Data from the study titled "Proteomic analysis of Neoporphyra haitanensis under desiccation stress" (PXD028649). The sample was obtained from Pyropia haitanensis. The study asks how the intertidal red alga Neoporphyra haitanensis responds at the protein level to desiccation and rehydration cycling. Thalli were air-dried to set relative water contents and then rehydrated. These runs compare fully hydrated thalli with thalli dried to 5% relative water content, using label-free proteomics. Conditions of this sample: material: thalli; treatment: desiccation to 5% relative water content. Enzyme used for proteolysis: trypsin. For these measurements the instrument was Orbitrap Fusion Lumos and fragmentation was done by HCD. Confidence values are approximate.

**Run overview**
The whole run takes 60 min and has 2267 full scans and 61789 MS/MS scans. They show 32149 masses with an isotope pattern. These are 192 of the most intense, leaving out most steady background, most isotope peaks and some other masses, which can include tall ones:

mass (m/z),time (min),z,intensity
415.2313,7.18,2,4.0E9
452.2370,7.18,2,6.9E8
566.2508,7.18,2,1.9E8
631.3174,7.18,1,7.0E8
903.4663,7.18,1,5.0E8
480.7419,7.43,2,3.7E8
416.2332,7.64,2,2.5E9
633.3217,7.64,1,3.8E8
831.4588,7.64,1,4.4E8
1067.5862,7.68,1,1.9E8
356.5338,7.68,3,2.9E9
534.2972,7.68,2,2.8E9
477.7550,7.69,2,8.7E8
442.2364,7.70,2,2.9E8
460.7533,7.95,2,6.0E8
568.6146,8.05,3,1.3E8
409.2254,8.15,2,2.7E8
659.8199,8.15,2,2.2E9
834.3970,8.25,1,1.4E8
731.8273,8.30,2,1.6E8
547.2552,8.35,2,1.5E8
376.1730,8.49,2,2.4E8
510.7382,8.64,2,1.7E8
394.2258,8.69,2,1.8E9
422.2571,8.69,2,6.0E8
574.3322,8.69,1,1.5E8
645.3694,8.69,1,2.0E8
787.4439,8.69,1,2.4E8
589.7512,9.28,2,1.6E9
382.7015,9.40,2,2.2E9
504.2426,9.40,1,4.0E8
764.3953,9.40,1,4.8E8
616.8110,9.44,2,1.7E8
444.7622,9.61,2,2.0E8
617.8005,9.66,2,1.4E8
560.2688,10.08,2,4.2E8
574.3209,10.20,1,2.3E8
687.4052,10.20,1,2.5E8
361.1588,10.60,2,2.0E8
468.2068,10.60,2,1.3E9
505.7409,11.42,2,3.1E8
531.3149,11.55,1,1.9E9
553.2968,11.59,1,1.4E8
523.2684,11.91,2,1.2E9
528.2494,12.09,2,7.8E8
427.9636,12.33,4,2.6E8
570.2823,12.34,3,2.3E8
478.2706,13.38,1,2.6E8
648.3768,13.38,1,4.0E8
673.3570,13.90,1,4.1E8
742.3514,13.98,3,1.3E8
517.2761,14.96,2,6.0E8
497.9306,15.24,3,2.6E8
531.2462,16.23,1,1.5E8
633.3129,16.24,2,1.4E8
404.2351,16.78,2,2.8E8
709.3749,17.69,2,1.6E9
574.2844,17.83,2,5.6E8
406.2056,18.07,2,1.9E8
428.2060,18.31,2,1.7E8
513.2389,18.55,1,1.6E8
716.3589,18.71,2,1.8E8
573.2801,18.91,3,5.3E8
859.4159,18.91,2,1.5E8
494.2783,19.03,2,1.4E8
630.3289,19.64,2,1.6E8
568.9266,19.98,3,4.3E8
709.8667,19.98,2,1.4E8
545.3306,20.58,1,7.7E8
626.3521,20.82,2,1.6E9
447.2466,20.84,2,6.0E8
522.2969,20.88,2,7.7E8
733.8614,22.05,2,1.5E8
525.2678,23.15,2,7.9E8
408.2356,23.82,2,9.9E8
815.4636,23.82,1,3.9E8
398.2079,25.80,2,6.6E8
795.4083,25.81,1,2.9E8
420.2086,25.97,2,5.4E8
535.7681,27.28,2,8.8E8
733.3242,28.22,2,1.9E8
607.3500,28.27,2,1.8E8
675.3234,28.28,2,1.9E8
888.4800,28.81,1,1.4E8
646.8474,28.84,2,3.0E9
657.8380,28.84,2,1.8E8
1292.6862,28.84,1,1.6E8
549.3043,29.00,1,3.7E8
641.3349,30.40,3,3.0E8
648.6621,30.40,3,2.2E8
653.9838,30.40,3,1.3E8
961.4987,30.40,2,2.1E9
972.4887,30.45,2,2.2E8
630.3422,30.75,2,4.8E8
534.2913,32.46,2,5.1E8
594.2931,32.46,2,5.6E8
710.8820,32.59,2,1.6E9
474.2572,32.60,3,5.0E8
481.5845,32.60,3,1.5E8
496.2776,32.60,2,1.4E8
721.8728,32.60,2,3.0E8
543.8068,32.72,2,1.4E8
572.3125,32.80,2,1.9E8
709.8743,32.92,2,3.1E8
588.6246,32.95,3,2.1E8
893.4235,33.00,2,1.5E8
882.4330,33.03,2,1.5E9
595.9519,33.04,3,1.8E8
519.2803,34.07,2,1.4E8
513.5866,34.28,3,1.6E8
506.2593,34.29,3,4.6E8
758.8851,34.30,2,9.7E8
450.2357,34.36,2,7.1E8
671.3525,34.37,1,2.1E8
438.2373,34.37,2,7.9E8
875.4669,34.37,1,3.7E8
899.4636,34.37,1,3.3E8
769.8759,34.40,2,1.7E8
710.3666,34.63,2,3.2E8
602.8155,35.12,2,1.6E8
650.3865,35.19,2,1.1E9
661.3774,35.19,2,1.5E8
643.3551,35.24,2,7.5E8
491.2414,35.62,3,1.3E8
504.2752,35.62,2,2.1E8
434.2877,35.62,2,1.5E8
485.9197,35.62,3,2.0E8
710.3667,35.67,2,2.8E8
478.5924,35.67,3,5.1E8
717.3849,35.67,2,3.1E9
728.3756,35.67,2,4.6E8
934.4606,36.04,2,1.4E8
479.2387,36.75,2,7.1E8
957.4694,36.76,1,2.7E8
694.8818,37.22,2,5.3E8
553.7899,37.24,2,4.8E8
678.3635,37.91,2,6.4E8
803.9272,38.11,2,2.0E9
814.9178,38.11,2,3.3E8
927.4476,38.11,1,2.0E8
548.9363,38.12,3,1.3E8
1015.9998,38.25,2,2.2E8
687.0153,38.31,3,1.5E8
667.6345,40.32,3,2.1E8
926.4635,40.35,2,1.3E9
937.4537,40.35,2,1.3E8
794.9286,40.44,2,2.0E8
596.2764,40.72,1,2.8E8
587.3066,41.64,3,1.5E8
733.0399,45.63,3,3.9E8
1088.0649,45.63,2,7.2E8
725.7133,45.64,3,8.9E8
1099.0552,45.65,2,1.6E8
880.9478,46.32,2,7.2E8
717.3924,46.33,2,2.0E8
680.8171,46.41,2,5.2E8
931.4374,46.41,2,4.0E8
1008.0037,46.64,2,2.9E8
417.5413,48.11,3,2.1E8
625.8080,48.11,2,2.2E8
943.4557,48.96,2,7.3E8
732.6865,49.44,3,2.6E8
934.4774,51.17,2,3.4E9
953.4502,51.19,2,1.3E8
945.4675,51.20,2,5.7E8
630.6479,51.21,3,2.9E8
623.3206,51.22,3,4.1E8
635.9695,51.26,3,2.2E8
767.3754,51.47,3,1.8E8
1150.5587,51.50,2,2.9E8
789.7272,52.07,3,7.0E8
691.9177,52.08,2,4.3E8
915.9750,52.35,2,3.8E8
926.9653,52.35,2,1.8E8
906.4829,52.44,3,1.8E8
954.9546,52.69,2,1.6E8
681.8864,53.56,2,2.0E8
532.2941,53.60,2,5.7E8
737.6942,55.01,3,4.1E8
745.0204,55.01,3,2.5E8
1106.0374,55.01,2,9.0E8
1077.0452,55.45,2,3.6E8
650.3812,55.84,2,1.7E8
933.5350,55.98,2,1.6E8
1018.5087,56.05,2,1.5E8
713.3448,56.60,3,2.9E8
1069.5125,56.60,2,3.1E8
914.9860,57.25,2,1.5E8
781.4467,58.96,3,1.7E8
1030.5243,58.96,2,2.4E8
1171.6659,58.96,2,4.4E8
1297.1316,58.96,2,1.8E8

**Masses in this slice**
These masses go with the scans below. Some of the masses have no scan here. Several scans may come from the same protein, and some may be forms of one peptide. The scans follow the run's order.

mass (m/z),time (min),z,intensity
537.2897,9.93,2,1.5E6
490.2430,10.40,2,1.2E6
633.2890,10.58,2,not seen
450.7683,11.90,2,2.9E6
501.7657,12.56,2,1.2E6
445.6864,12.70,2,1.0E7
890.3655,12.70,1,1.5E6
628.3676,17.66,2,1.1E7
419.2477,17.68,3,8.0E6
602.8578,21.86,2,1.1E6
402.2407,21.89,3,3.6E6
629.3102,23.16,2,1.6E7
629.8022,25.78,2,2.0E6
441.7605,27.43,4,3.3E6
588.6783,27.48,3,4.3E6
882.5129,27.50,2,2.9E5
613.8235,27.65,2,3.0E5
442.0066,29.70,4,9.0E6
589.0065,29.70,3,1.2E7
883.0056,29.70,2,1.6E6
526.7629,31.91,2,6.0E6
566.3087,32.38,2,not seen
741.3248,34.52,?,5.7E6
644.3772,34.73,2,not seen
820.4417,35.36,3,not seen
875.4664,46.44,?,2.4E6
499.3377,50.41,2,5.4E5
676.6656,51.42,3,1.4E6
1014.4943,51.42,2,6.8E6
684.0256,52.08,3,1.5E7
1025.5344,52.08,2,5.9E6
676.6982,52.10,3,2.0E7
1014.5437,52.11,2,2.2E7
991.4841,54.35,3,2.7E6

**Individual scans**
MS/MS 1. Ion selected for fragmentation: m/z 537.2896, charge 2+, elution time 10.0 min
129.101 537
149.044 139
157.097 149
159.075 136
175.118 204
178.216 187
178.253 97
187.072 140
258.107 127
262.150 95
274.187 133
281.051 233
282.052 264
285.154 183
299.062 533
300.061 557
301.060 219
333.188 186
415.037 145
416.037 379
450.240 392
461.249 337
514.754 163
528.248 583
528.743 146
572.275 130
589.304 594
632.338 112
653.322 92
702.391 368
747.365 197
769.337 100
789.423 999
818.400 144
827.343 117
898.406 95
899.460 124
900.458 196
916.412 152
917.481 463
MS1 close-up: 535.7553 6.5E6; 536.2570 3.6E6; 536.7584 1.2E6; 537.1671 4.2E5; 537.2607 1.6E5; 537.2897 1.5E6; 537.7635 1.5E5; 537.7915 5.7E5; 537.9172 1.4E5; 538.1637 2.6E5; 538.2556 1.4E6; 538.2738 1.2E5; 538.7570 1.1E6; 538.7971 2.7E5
Fragment assignments: 175.118 y1, 262.150 y2, 333.188 y3, 461.249 y4, 589.304 y5, 702.391 y6, 789.423 y7, 917.481 y8, 157.097 b2, 285.154 b3, 899.460 b9, 572.275 y5-NH3, 900.458 y8-NH3, 450.240 y8-H2O++, 129.101 a2, 159.075 internal AS
Putative peptide: GVQSLQQASR
Match confidence: 99%
Protein: Uncharacterized protein (I4F81_004513, A0ACC3BWT6, Pyropia yezoensis)

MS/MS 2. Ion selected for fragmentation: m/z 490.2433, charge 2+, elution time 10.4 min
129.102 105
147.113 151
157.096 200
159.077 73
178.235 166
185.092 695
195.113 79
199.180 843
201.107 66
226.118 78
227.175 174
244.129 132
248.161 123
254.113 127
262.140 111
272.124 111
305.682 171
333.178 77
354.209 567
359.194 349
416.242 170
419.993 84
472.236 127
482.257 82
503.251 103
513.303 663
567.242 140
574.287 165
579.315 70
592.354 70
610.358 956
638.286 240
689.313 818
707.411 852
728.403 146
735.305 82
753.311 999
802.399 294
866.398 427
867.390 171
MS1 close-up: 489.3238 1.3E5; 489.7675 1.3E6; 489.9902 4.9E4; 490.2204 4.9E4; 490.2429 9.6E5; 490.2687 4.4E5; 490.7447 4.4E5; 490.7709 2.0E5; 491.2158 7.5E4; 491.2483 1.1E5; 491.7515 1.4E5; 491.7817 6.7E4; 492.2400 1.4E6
Fragment assignments: 147.113 y1, 262.140 y2, 333.178 y3, 567.242 y5, 638.286 y6, 753.311 y7, 866.398 y8, 227.175 b2, 129.102 y1-H2O, 244.129 y2-H2O, 503.251 y5-CH4SO, 574.287 y6-CH4SO, 689.313 y7-CH4SO, 735.305 y7-H2O, 802.399 y8-CH4SO, 482.257 b5-H2O, 199.180 a2
Putative peptide: ILDASM[+15.9949]ADK
Match confidence: 99%
Protein: Photosystem II reaction center Psb28 protein (psb28, Q1XDE0, Pyropia yezoensis)

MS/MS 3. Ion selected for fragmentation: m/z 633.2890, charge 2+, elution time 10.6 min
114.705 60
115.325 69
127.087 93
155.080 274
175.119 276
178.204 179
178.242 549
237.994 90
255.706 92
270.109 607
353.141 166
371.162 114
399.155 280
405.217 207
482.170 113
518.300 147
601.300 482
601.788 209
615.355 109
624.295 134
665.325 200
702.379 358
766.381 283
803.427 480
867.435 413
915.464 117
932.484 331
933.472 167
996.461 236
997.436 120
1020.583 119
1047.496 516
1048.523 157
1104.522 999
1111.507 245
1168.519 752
Fragment assignments: 175.119 y1, 405.217 y3, 518.300 y4, 665.325 y5, 766.381 y6, 867.435 y7, 996.461 y8, 1111.507 y9, 1168.519 y10, 155.080 b2, 270.109 b3, 399.155 b4, 702.379 y6-CH4SO, 803.427 y7-CH4SO, 1047.496 y9-CH4SO, 1104.522 y10-CH4SO, 127.087 a2
Putative peptide: PGDETTM[+15.9949]ITER
Match confidence: 99%
Protein: Uncharacterized protein (I4F81_009066, A0ACC3C8J7, Pyropia yezoensis)

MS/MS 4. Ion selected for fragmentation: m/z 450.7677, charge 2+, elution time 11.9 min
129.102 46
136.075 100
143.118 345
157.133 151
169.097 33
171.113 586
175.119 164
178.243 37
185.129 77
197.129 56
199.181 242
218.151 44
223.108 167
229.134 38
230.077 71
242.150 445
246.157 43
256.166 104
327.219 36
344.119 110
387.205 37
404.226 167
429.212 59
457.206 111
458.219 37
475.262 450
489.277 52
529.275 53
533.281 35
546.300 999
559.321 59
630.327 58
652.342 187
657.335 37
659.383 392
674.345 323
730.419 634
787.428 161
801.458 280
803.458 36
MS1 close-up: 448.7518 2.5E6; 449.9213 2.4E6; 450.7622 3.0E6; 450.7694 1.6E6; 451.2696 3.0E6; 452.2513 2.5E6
Fragment assignments: 175.119 y1, 246.157 y2, 404.226 y4, 475.262 y5, 546.300 y6, 659.383 y7, 730.419 y8, 801.458 y9, 171.113 b2, 242.150 b3, 529.275 y6-NH3, 143.118 a2, 157.133 internal AL-CO, 185.129 internal AL, 256.166 internal AAL
Putative peptide: VAALAASAAR
Match confidence: 99%
Protein: Uncharacterized protein (I4F81_012148, A0ACC3CHV5, Pyropia yezoensis)

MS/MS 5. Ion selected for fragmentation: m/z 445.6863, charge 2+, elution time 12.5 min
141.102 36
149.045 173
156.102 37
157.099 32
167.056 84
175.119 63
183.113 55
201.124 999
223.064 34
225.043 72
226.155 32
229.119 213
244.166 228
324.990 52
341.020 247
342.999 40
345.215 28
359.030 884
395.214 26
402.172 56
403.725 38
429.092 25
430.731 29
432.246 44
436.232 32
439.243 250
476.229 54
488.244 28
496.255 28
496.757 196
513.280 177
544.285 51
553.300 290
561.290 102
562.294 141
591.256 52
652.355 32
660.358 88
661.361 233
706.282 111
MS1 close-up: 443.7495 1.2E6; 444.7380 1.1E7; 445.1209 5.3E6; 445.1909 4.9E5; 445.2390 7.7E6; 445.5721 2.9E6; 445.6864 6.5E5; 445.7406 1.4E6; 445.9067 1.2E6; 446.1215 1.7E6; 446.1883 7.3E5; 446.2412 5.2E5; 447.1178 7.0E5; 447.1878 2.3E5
Fragment assignments: 175.119 y1, 476.229 y3, 591.256 y4, 706.282 y5, 402.172 y6++, 157.099 a2
Putative peptide: SPDDWDR
Match confidence: 90%
Protein: Photosystem II reaction center Psb28 protein (psb28, Q1XDE0, Pyropia yezoensis)

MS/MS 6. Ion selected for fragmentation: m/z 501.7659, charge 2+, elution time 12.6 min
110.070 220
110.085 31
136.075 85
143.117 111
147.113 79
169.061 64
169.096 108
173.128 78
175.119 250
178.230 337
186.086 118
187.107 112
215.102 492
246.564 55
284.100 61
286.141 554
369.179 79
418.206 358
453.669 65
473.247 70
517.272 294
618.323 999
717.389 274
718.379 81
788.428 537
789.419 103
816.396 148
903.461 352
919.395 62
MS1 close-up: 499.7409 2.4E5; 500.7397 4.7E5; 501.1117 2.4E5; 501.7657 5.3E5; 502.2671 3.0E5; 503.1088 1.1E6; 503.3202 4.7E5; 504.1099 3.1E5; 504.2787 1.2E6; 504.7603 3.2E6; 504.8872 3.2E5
Fragment assignments: 175.119 y1, 418.206 y4, 517.272 y5, 618.323 y6, 717.389 y7, 788.428 y8, 903.461 y9, 215.102 b2, 286.141 b3, 187.107 a2
Putative peptide: VDAVTVGADR
Match confidence: 99%
Protein: Uncharacterized protein (I4F81_001052, A0ACC3BLT0, Pyropia yezoensis)

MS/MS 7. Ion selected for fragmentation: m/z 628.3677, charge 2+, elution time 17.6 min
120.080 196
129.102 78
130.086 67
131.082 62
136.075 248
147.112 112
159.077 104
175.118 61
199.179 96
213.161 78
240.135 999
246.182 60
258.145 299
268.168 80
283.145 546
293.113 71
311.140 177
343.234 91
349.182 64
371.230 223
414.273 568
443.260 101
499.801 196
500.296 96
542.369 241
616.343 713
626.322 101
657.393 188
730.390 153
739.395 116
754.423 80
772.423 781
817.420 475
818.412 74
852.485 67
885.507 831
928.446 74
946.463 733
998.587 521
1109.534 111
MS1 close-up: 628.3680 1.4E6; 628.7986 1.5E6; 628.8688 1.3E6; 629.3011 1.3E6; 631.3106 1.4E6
Fragment assignments: 147.112 y1, 246.182 y2, 414.273 y4, 542.369 y5, 657.393 y6, 772.423 y7, 885.507 y8, 443.260 y8++, 998.587 y9, 499.801 y9++, 159.077 b2, 258.145 b3, 371.230 b4, 129.102 y1-H2O, 130.086 y1-NH3, 754.423 y7-H2O, 240.135 b3-H2O, 131.082 a2, 343.234 a4, 213.161 internal VL, 268.168 internal PAV
Putative peptide: GTVLIDDKPAVK
Match confidence: 99%
Protein: Uncharacterized protein (I4F81_009066, A0ACC3C8J7, Pyropia yezoensis)
Probable co-eluting peptide: FYESNPGLSSR (2+, m/z 628.80): 175.118 y1, 311.140 b2, 349.182 y3, 616.343 y6, 730.390 y7, 817.420 y8, 946.463 y9

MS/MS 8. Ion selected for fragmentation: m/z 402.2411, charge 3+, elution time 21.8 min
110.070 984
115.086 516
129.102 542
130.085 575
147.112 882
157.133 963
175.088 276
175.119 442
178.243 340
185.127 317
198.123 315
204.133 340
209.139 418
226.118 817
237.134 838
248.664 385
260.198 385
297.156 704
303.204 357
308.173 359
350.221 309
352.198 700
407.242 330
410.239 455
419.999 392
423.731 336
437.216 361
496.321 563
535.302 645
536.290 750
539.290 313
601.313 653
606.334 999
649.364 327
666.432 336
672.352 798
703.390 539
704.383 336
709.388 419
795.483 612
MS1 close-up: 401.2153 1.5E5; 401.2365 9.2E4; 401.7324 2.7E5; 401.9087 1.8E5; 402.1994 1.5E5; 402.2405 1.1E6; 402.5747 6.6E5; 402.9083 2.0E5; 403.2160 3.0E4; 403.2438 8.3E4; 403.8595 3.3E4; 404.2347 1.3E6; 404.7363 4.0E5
Fragment assignments: 147.112 y1, 260.198 y2, 496.321 y4, 248.664 y4++, 666.432 y6, 795.483 y7, 226.118 b2, 297.156 b3, 410.239 b4, 539.290 b5, 709.388 b7, 423.731 b8++, 129.102 y1-H2O, 130.085 y1-NH3, 198.123 a2, 308.173 internal AVH, 350.221 internal HVI, 407.242 internal AVHV, 437.216 internal EAVH, 110.070 imm. H
Putative peptide: PQAIEAVHVIK
Match confidence: 99%
Protein: Photosystem II reaction center Psb28 protein (psb28, Q1XDE0, Pyropia yezoensis)

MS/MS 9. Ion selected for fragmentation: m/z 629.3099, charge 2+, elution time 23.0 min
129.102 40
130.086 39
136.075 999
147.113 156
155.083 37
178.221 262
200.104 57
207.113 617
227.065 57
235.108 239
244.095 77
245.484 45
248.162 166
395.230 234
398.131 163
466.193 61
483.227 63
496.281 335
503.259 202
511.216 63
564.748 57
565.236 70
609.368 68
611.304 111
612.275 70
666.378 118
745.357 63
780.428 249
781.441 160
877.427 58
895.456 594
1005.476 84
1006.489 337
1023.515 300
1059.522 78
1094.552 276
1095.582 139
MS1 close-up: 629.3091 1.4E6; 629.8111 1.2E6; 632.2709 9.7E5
Fragment assignments: 147.113 y1, 248.162 y2, 395.230 y3, 496.281 y4, 609.368 y5, 666.378 y6, 780.428 y7, 895.456 y8, 1023.515 y9, 1094.552 y10, 235.108 b2, 129.102 y1-H2O, 130.086 y1-NH3, 1006.489 y9-NH3, 503.259 y9-H2O++, 207.113 a2, 200.104 internal AQ, 244.095 internal QD, 136.075 imm. Y
Putative peptide: YAQDNGLTFTK
Match confidence: 99%
Protein: Photosystem II reaction center Psb28 protein (psb28, Q1XDE0, Pyropia yezoensis)

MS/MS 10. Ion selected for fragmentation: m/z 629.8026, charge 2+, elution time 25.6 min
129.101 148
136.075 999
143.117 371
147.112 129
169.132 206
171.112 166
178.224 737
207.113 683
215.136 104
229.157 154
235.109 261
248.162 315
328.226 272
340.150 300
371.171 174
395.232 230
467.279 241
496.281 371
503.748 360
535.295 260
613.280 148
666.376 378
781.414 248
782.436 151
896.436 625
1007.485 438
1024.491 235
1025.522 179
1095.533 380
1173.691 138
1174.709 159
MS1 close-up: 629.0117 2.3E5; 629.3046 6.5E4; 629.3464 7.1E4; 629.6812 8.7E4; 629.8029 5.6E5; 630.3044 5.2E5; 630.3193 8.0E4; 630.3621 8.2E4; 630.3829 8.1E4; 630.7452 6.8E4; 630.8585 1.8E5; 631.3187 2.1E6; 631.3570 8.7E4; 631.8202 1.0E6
Against scan 9, this peptide measures about 0.99 Da heavier. Shared peaks include scan 9's b2, y1, y2, y3, y4 and y6. Moved by the same mass: scan 9's y7 to 781.414, y8 to 896.436, y9 to 1024.491, y10 to 1095.533.
Fragment assignments: 147.112 y1, 248.162 y2, 395.232 y3, 496.281 y4, 666.376 y6, 781.414 y7, 896.436 y8, 1024.491 y9, 1095.533 y10, 235.109 b2, 129.101 y1-H2O, 1007.485 y9-NH3, 503.748 y9-H2O++, 207.113 a2, 143.117 internal GL-CO, 171.112 internal GL, 136.075 imm. Y
Putative peptide: YAQDN[+0.9840]GLTFTK
Match confidence: 99%
Protein: Photosystem II reaction center Psb28 protein (psb28, Q1XDE0, Pyropia yezoensis)

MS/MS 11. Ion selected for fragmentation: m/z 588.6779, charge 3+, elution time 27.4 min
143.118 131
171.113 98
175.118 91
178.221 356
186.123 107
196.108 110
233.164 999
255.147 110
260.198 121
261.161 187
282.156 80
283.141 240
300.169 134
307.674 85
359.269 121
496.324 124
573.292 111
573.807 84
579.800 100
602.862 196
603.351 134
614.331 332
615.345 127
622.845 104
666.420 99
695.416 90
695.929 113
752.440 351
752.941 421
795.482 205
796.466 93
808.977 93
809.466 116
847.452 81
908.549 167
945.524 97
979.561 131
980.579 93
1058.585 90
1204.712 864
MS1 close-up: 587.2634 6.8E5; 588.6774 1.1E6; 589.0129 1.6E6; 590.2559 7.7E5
Compared with scan 8, this peptide measures about 559.31 Da heavier. The peaks in common include scan 8's y2, y4, y6 and y7.
Fragment assignments: 260.198 y2, 359.269 y3, 496.324 y4, 666.420 y6, 795.482 y7, 908.549 y8, 1204.712 y11, 602.862 y11++, 695.416 y13++, 752.440 y14++, 808.977 y15++, 261.161 b2, 809.466 b15++, 233.164 a2, 143.118 internal AV-CO, 171.113 internal AV, 186.123 internal GK, 300.169 internal NGK, 752.941 y14++ 13C
Putative peptide: FINGKPQAIEAVHVIK
Match confidence: 99%
Protein: Photosystem II reaction center Psb28 protein (psb28, Q1XDE0, Pyropia yezoensis)

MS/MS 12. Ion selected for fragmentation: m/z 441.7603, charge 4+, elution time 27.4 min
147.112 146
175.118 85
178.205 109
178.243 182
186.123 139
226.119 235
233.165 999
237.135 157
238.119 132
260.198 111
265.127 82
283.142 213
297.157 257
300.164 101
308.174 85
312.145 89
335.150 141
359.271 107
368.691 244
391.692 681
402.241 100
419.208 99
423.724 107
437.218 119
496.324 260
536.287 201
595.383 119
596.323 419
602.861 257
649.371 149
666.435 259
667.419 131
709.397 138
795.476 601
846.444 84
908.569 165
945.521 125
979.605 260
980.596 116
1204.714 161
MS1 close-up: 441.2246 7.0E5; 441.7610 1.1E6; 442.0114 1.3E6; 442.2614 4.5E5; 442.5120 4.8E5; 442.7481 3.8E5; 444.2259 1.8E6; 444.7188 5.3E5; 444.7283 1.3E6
Same neutral mass as scan 11, at another charge and at about the same time. The peaks in common include that scan's y2, y3, y4, y6, y7, y8, y11 and y11++.
Fragment assignments: 147.112 y1, 260.198 y2, 359.271 y3, 496.324 y4, 595.383 y5, 666.435 y6, 795.476 y7, 908.569 y8, 979.605 y9, 1204.714 y11, 602.861 y11++, 402.241 y11+++, 233.165 a2, 186.123 internal GK, 226.119 internal PQ, 237.135 internal VH, 297.157 internal PQA, 308.174 internal AVH, 437.218 internal EAVH
Putative peptide: FINGKPQAIEAVHVIK
Match confidence: 99%
Protein: Photosystem II reaction center Psb28 protein (psb28, Q1XDE0, Pyropia yezoensis)

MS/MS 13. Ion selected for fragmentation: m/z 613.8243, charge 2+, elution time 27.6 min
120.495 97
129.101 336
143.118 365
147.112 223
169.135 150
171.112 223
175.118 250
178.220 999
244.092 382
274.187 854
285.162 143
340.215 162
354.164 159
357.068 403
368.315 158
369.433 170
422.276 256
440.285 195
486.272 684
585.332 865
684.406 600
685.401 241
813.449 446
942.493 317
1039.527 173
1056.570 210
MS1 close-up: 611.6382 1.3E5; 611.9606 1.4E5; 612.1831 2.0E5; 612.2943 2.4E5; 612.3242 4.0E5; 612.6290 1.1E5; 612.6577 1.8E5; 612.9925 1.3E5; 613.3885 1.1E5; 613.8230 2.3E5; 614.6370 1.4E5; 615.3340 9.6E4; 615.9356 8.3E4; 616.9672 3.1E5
Fragment assignments: 175.118 y1, 274.187 y2, 486.272 y4, 585.332 y5, 684.406 y6, 813.449 y7, 942.493 y8, 171.112 b2, 143.118 a2, 244.092 internal NE
Putative peptide: GINEEVVPDVR
Match confidence: 99%
Protein: Photosystem II reaction center Psb28 protein (psb28, Q1XDE0, Pyropia yezoensis)

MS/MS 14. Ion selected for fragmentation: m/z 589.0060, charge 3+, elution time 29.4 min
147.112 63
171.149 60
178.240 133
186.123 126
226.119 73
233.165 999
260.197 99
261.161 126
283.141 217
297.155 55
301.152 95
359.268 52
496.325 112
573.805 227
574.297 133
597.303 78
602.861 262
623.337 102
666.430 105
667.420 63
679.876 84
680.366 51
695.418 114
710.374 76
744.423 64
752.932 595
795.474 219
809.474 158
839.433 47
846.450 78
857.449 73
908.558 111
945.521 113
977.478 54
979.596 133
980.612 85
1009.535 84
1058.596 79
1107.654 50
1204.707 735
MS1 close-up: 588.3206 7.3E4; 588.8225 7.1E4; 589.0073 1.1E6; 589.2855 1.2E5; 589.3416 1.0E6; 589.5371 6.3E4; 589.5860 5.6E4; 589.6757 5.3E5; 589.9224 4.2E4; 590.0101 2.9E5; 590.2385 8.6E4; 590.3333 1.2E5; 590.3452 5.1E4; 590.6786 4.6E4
Relative to scan 12, this peptide measures about 0.98 Da heavier. Shared peaks include that scan's y3, y4, y6, y7, y8, y9, y11 and y11++.
Fragment assignments: 147.112 y1, 260.197 y2, 359.268 y3, 496.325 y4, 666.430 y6, 795.474 y7, 908.558 y8, 979.596 y9, 1107.654 y10, 1204.707 y11, 602.861 y11++, 695.418 y13++, 752.932 y14++, 809.474 y15++, 261.161 b2, 857.449 b8, 744.423 y14-NH3++, 839.433 b8-H2O, 233.165 a2, 186.123 internal GK, 226.119 internal PQ, 297.155 internal PQA, 301.152 internal N[+0.9840]GK
Putative peptide: FIN[+0.9840]GKPQAIEAVHVIK
Match confidence: 99%
Protein: Photosystem II reaction center Psb28 protein (psb28, Q1XDE0, Pyropia yezoensis)

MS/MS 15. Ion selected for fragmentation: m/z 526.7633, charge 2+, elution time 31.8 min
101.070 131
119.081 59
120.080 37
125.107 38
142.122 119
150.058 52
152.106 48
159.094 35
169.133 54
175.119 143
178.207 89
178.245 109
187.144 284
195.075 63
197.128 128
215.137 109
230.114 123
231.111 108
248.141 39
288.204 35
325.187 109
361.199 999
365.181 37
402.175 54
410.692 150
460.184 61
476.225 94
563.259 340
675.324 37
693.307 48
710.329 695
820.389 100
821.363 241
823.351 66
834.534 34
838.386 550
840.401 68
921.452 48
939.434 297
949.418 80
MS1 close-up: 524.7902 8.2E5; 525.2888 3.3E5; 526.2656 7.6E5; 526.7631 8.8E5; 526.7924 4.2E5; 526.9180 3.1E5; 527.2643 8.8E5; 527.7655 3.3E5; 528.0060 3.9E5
Fragment assignments: 175.119 y1, 361.199 y2, 476.225 y3, 563.259 y4, 710.329 y5, 838.386 y6, 939.434 y7, 215.137 b2, 693.307 y5-NH3, 821.363 y6-NH3, 410.692 y6-H2O++, 197.128 b2-H2O, 325.187 b3-H2O, 187.144 a2, 230.114 internal TQ, 101.070 imm. Q, 120.080 imm. F, 159.094 imm. W
Putative peptide: LTQFSDWR
Match confidence: 99%
Protein: Uncharacterized protein (I4F81_009066, A0ACC3C8J7, Pyropia yezoensis)

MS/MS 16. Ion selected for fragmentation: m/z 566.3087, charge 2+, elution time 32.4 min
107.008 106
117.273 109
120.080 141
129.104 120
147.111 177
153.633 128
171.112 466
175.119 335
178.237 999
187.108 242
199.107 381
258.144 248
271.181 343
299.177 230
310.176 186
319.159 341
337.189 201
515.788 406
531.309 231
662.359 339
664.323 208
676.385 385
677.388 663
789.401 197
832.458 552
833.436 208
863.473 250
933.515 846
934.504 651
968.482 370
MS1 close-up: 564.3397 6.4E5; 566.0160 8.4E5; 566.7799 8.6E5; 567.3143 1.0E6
Fragment assignments: 147.111 y1, 319.159 y3, 531.309 y5, 662.359 y6, 832.458 y8, 933.515 y9, 515.788 y10++, 199.107 b2, 129.104 y1-H2O, 171.112 a2
Putative peptide: TPTGIMLVGDK
Match confidence: 99%
Protein: Uncharacterized protein (I4F81_004513, A0ACC3BWT6, Pyropia yezoensis)

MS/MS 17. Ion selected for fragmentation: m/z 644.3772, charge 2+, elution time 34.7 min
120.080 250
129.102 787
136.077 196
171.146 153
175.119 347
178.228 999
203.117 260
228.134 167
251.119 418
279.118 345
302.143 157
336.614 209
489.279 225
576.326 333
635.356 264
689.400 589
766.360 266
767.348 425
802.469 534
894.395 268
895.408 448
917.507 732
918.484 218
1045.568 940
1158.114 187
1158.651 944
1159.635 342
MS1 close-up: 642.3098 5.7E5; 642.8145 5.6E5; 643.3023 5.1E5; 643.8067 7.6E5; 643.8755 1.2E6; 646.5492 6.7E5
Fragment assignments: 175.119 y1, 489.279 y4, 689.400 y6, 917.507 y8, 1045.568 y9, 1158.651 y10, 635.356 precursor-NH3++, 228.134 internal VQ
Putative peptide: KLQDLLSSVQR with an M+1 precursor
Match confidence: 99%
Protein: Biotin carboxyl carrier protein of acetyl-CoA carboxylase (accB, M9PS05, Pyropia haitanensis)

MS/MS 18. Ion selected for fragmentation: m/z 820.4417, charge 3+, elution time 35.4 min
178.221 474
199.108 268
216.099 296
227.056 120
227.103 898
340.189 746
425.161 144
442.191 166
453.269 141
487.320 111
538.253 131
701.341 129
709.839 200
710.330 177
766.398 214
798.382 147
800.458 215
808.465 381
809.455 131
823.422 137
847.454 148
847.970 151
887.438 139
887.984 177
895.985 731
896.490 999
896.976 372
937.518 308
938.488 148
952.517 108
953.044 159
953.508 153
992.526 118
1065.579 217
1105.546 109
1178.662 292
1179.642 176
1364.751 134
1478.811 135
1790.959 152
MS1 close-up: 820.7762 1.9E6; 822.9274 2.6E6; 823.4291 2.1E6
Fragment assignments: 487.320 y4, 800.458 y7, 937.518 y8, 1065.579 y9, 1178.662 y10, 1364.751 y12, 1478.811 y13, 847.454 y15++, 1790.959 y16, 895.985 y16++, 952.517 y17++, 216.099 b2, 442.191 b4, 425.161 b4-NH3, 538.253 b5-NH3, 340.189 internal PEI, 453.269 internal PEIL, 896.490 y16++ 13C
Putative peptide: TNPEILPSQNSVLQHNQANIIK with an M+1 precursor
Match confidence: 99%
Protein: Biotin carboxyl carrier protein of acetyl-CoA carboxylase (accB, M9PS05, Pyropia haitanensis)

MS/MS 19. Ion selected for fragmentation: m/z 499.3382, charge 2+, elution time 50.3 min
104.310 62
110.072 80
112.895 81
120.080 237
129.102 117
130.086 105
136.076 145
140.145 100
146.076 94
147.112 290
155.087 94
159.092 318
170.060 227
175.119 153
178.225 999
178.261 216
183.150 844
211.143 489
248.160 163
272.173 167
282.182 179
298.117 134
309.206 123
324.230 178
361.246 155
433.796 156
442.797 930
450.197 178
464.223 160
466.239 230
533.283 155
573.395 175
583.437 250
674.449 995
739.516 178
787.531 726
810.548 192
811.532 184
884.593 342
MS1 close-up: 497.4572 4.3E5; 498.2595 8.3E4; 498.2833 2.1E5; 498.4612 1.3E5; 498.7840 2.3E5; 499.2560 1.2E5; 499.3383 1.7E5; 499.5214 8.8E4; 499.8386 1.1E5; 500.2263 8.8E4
Fragment assignments: 147.112 y1, 248.160 y2, 361.246 y3, 573.395 y5, 674.449 y6, 787.531 y7, 884.593 y8, 442.797 y8++, 211.143 b2, 324.230 b3, 129.102 y1-H2O, 130.086 y1-NH3, 433.796 y8-H2O++, 183.150 a2
Putative peptide: LPLTVLLTK
Match confidence: 99%
Protein: Uncharacterized protein (I4F81_008840, A0ACC3C887, Pyropia yezoensis)

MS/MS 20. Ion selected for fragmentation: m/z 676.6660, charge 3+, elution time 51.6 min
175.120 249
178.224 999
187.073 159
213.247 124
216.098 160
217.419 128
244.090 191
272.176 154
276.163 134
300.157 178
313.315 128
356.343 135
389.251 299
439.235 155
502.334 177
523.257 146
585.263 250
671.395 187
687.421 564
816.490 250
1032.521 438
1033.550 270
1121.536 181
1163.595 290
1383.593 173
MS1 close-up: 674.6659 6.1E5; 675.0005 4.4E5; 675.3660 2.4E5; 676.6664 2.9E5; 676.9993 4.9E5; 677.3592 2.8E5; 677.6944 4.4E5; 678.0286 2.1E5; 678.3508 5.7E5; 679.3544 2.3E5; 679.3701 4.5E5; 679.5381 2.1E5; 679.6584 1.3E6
Fragment assignments: 175.120 y1, 276.163 y2, 389.251 y3, 502.334 y4, 687.421 y6, 1032.521 y9, 1163.595 y10, 187.073 b2, 300.157 b3
Putative peptide: GEITGMYLMDTEGQIITR
Match confidence: 99%
Protein: Photosystem II reaction center Psb28 protein (psb28, Q1XDE0, Pyropia yezoensis)

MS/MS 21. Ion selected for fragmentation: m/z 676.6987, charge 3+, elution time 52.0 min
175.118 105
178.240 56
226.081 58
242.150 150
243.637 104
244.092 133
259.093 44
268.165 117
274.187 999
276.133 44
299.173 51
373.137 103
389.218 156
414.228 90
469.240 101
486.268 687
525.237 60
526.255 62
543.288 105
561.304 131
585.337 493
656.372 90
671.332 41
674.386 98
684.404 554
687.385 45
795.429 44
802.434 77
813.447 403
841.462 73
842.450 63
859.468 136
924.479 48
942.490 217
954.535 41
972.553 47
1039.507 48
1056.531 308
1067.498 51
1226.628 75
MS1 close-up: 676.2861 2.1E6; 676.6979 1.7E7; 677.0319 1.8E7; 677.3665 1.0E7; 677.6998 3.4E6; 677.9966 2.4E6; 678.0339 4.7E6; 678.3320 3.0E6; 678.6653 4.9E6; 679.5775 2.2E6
Compared with scan 13, this peptide measures about 801.44 Da heavier. The peaks in common include scan 13's y1, y2, y4, y5, y6, y7 and y8. Shifted by that mass: scan 13's b2 to 972.553 (b9 here).
Fragment assignments: 175.118 y1, 274.187 y2, 389.218 y3, 486.268 y4, 243.637 y4++, 585.337 y5, 684.404 y6, 813.447 y7, 942.490 y8, 1056.531 y9, 1226.628 y11, 561.304 b5, 674.386 b6, 859.468 b8, 972.553 b9, 469.240 y4-NH3, 795.429 y7-H2O, 924.479 y8-H2O, 1039.507 y9-NH3, 268.165 b3-H2O, 543.288 b5-H2O, 656.372 b6-H2O, 841.462 b8-H2O, 842.450 b8-NH3, 954.535 b9-H2O, 226.081 internal NE-H2O, 242.150 internal IQ, 244.092 internal NE, 259.093 internal EE, 276.133 internal QF, 299.173 internal IQG, 373.137 internal NEE
Putative peptide: ATIQFIQGINEEVVPDVR
Match confidence: 99%
Protein: Photosystem II reaction center Psb28 protein (psb28, Q1XDE0, Pyropia yezoensis)

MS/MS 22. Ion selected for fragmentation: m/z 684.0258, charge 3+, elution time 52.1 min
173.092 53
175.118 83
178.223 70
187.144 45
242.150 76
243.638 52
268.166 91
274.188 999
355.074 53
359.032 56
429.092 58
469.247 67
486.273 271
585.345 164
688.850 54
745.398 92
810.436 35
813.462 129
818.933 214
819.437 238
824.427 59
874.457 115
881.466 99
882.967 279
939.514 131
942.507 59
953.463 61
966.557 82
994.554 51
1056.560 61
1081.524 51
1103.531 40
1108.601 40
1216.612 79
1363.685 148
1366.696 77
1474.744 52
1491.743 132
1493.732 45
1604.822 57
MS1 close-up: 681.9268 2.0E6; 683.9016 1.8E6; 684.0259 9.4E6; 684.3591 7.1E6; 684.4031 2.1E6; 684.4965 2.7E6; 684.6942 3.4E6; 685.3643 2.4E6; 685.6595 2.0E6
Fragment assignments: -
Putative peptide: no peptide assigned

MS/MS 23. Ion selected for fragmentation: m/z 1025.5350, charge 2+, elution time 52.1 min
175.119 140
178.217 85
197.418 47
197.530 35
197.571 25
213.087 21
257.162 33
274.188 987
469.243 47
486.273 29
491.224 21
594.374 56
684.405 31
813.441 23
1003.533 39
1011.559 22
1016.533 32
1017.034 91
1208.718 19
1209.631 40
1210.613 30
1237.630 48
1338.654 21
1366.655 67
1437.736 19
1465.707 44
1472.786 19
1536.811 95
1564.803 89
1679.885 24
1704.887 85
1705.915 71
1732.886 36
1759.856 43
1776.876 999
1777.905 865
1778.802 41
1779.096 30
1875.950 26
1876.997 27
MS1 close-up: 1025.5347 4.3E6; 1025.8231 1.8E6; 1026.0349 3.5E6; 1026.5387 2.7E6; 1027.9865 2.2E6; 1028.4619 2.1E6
Fragment assignments: -
Putative peptide: unknown

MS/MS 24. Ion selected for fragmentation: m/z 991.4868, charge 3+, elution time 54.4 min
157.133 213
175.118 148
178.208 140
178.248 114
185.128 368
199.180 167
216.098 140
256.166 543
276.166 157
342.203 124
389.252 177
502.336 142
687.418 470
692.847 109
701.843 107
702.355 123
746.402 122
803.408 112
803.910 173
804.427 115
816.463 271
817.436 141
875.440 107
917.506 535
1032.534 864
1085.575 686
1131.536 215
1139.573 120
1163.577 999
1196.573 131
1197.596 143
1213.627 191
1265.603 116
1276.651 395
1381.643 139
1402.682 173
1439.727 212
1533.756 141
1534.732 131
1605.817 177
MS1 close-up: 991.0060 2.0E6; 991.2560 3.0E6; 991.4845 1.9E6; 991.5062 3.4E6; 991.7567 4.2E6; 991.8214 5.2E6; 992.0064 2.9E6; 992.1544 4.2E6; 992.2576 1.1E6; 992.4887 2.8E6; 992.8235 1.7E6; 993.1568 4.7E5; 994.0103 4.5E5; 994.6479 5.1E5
Compared with scan 20, the neutral mass is about 944.46 Da heavier. The peaks in common include that scan's y1, y2, y3, y4, y6, y9 and y10. Moved by the same mass: that scan's b2 to 1131.536 (b11 here).
Fragment assignments: 175.118 y1, 276.166 y2, 389.252 y3, 502.336 y4, 687.418 y6, 816.463 y7, 917.506 y8, 1032.534 y9, 1163.577 y10, 1276.651 y11, 1439.727 y12, 342.203 b3, 702.355 b7, 1131.536 b11, 1402.682 b14, 701.843 b14++, 1533.756 b15, 692.847 b14-H2O++, 199.180 a2
Putative peptide: ILDASMADKGEITGMYLMDTEGQIITR
Match confidence: 99%
Protein: Photosystem II reaction center Psb28 protein (psb28, Q1XDE0, Pyropia yezoensis)
Probable co-eluting peptide: LAALSQVGVVYVMTHDSVALGEDGPTHQPIEHLASYR (4+, m/z 991.01): 185.128 b2, 256.166 b3, 875.440 y7, 1085.575 y9, 1213.627 y10, 1605.817 y14

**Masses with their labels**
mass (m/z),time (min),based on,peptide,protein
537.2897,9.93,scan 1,GVQSLQQASR,Uncharacterized protein (A0ACC3BWT6)
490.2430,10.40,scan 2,ILDASM[+15.9949]ADK,psb28
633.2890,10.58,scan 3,PGDETTM[+15.9949]ITER,Uncharacterized protein (A0ACC3C8J7)
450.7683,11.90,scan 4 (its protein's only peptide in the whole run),VAALAASAAR,Uncharacterized protein (A0ACC3CHV5) (rests on one peptide)
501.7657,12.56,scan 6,VDAVTVGADR,Uncharacterized protein (A0ACC3BLT0)
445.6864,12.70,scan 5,SPDDWDR,psb28
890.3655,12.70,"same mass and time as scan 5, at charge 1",SPDDWDR,psb28
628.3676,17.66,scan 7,GTVLIDDKPAVK,Uncharacterized protein (A0ACC3C8J7)
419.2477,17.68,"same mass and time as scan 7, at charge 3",GTVLIDDKPAVK,Uncharacterized protein (A0ACC3C8J7)
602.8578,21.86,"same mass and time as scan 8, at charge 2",PQAIEAVHVIK,psb28
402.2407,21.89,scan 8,PQAIEAVHVIK,psb28
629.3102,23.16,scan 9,YAQDNGLTFTK,psb28
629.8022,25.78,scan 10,YAQDN[+0.9840]GLTFTK,psb28
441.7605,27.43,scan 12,FINGKPQAIEAVHVIK,psb28
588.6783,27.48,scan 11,FINGKPQAIEAVHVIK,psb28
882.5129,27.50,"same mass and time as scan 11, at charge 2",FINGKPQAIEAVHVIK,psb28
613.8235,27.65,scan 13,GINEEVVPDVR,psb28
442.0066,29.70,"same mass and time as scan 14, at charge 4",FIN[+0.9840]GKPQAIEAVHVIK,psb28
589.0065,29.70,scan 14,FIN[+0.9840]GKPQAIEAVHVIK,psb28
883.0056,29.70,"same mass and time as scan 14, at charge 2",FIN[+0.9840]GKPQAIEAVHVIK,psb28
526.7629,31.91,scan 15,LTQFSDWR,Uncharacterized protein (A0ACC3C8J7)
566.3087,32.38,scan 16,TPTGIMLVGDK,Uncharacterized protein (A0ACC3BWT6)
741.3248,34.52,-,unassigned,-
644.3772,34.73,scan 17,KLQDLLSSVQR with an M+1 precursor,accB
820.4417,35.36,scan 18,TNPEILPSQNSVLQHNQANIIK with an M+1 precursor,accB
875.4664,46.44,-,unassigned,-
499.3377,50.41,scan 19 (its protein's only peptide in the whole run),LPLTVLLTK,Uncharacterized protein (A0ACC3C887) (rests on one peptide)
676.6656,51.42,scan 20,GEITGMYLMDTEGQIITR,psb28
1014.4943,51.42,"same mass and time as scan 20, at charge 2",GEITGMYLMDTEGQIITR,psb28
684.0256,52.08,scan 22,unassigned,-
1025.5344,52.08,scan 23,unassigned,-
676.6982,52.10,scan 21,ATIQFIQGINEEVVPDVR,psb28
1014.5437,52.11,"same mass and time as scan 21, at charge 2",ATIQFIQGINEEVVPDVR,psb28
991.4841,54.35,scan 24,ILDASMADKGEITGMYLMDTEGQIITR,psb28

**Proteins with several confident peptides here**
- Scans 1 and 16: 2 peptides of Uncharacterized protein (I4F81_004513, A0ACC3BWT6, Pyropia yezoensis). These scans cover residues 208-217 and 287-297 of its 462 residues.
- Scans 2, 5, 8, 9, 10, 11, 12, 13, 14, 20, 21 and 24: 9 peptides of Photosystem II reaction center Psb28 protein (psb28, Q1XDE0, Pyropia yezoensis). These scans cover residues 2-19, 40-66, 72-94 and 102-112 of its 115 residues.
- Scans 3, 7 and 15: 3 peptides of Uncharacterized protein (I4F81_009066, A0ACC3C8J7, Pyropia yezoensis). These scans cover residues 132-142, 237-248 and 275-282 of its 293 residues.
- Scans 17 and 18: 2 peptides of Biotin carboxyl carrier protein of acetyl-CoA carboxylase (accB, M9PS05, Pyropia haitanensis). These scans cover residues 7-17 and 41-62 of its 157 residues.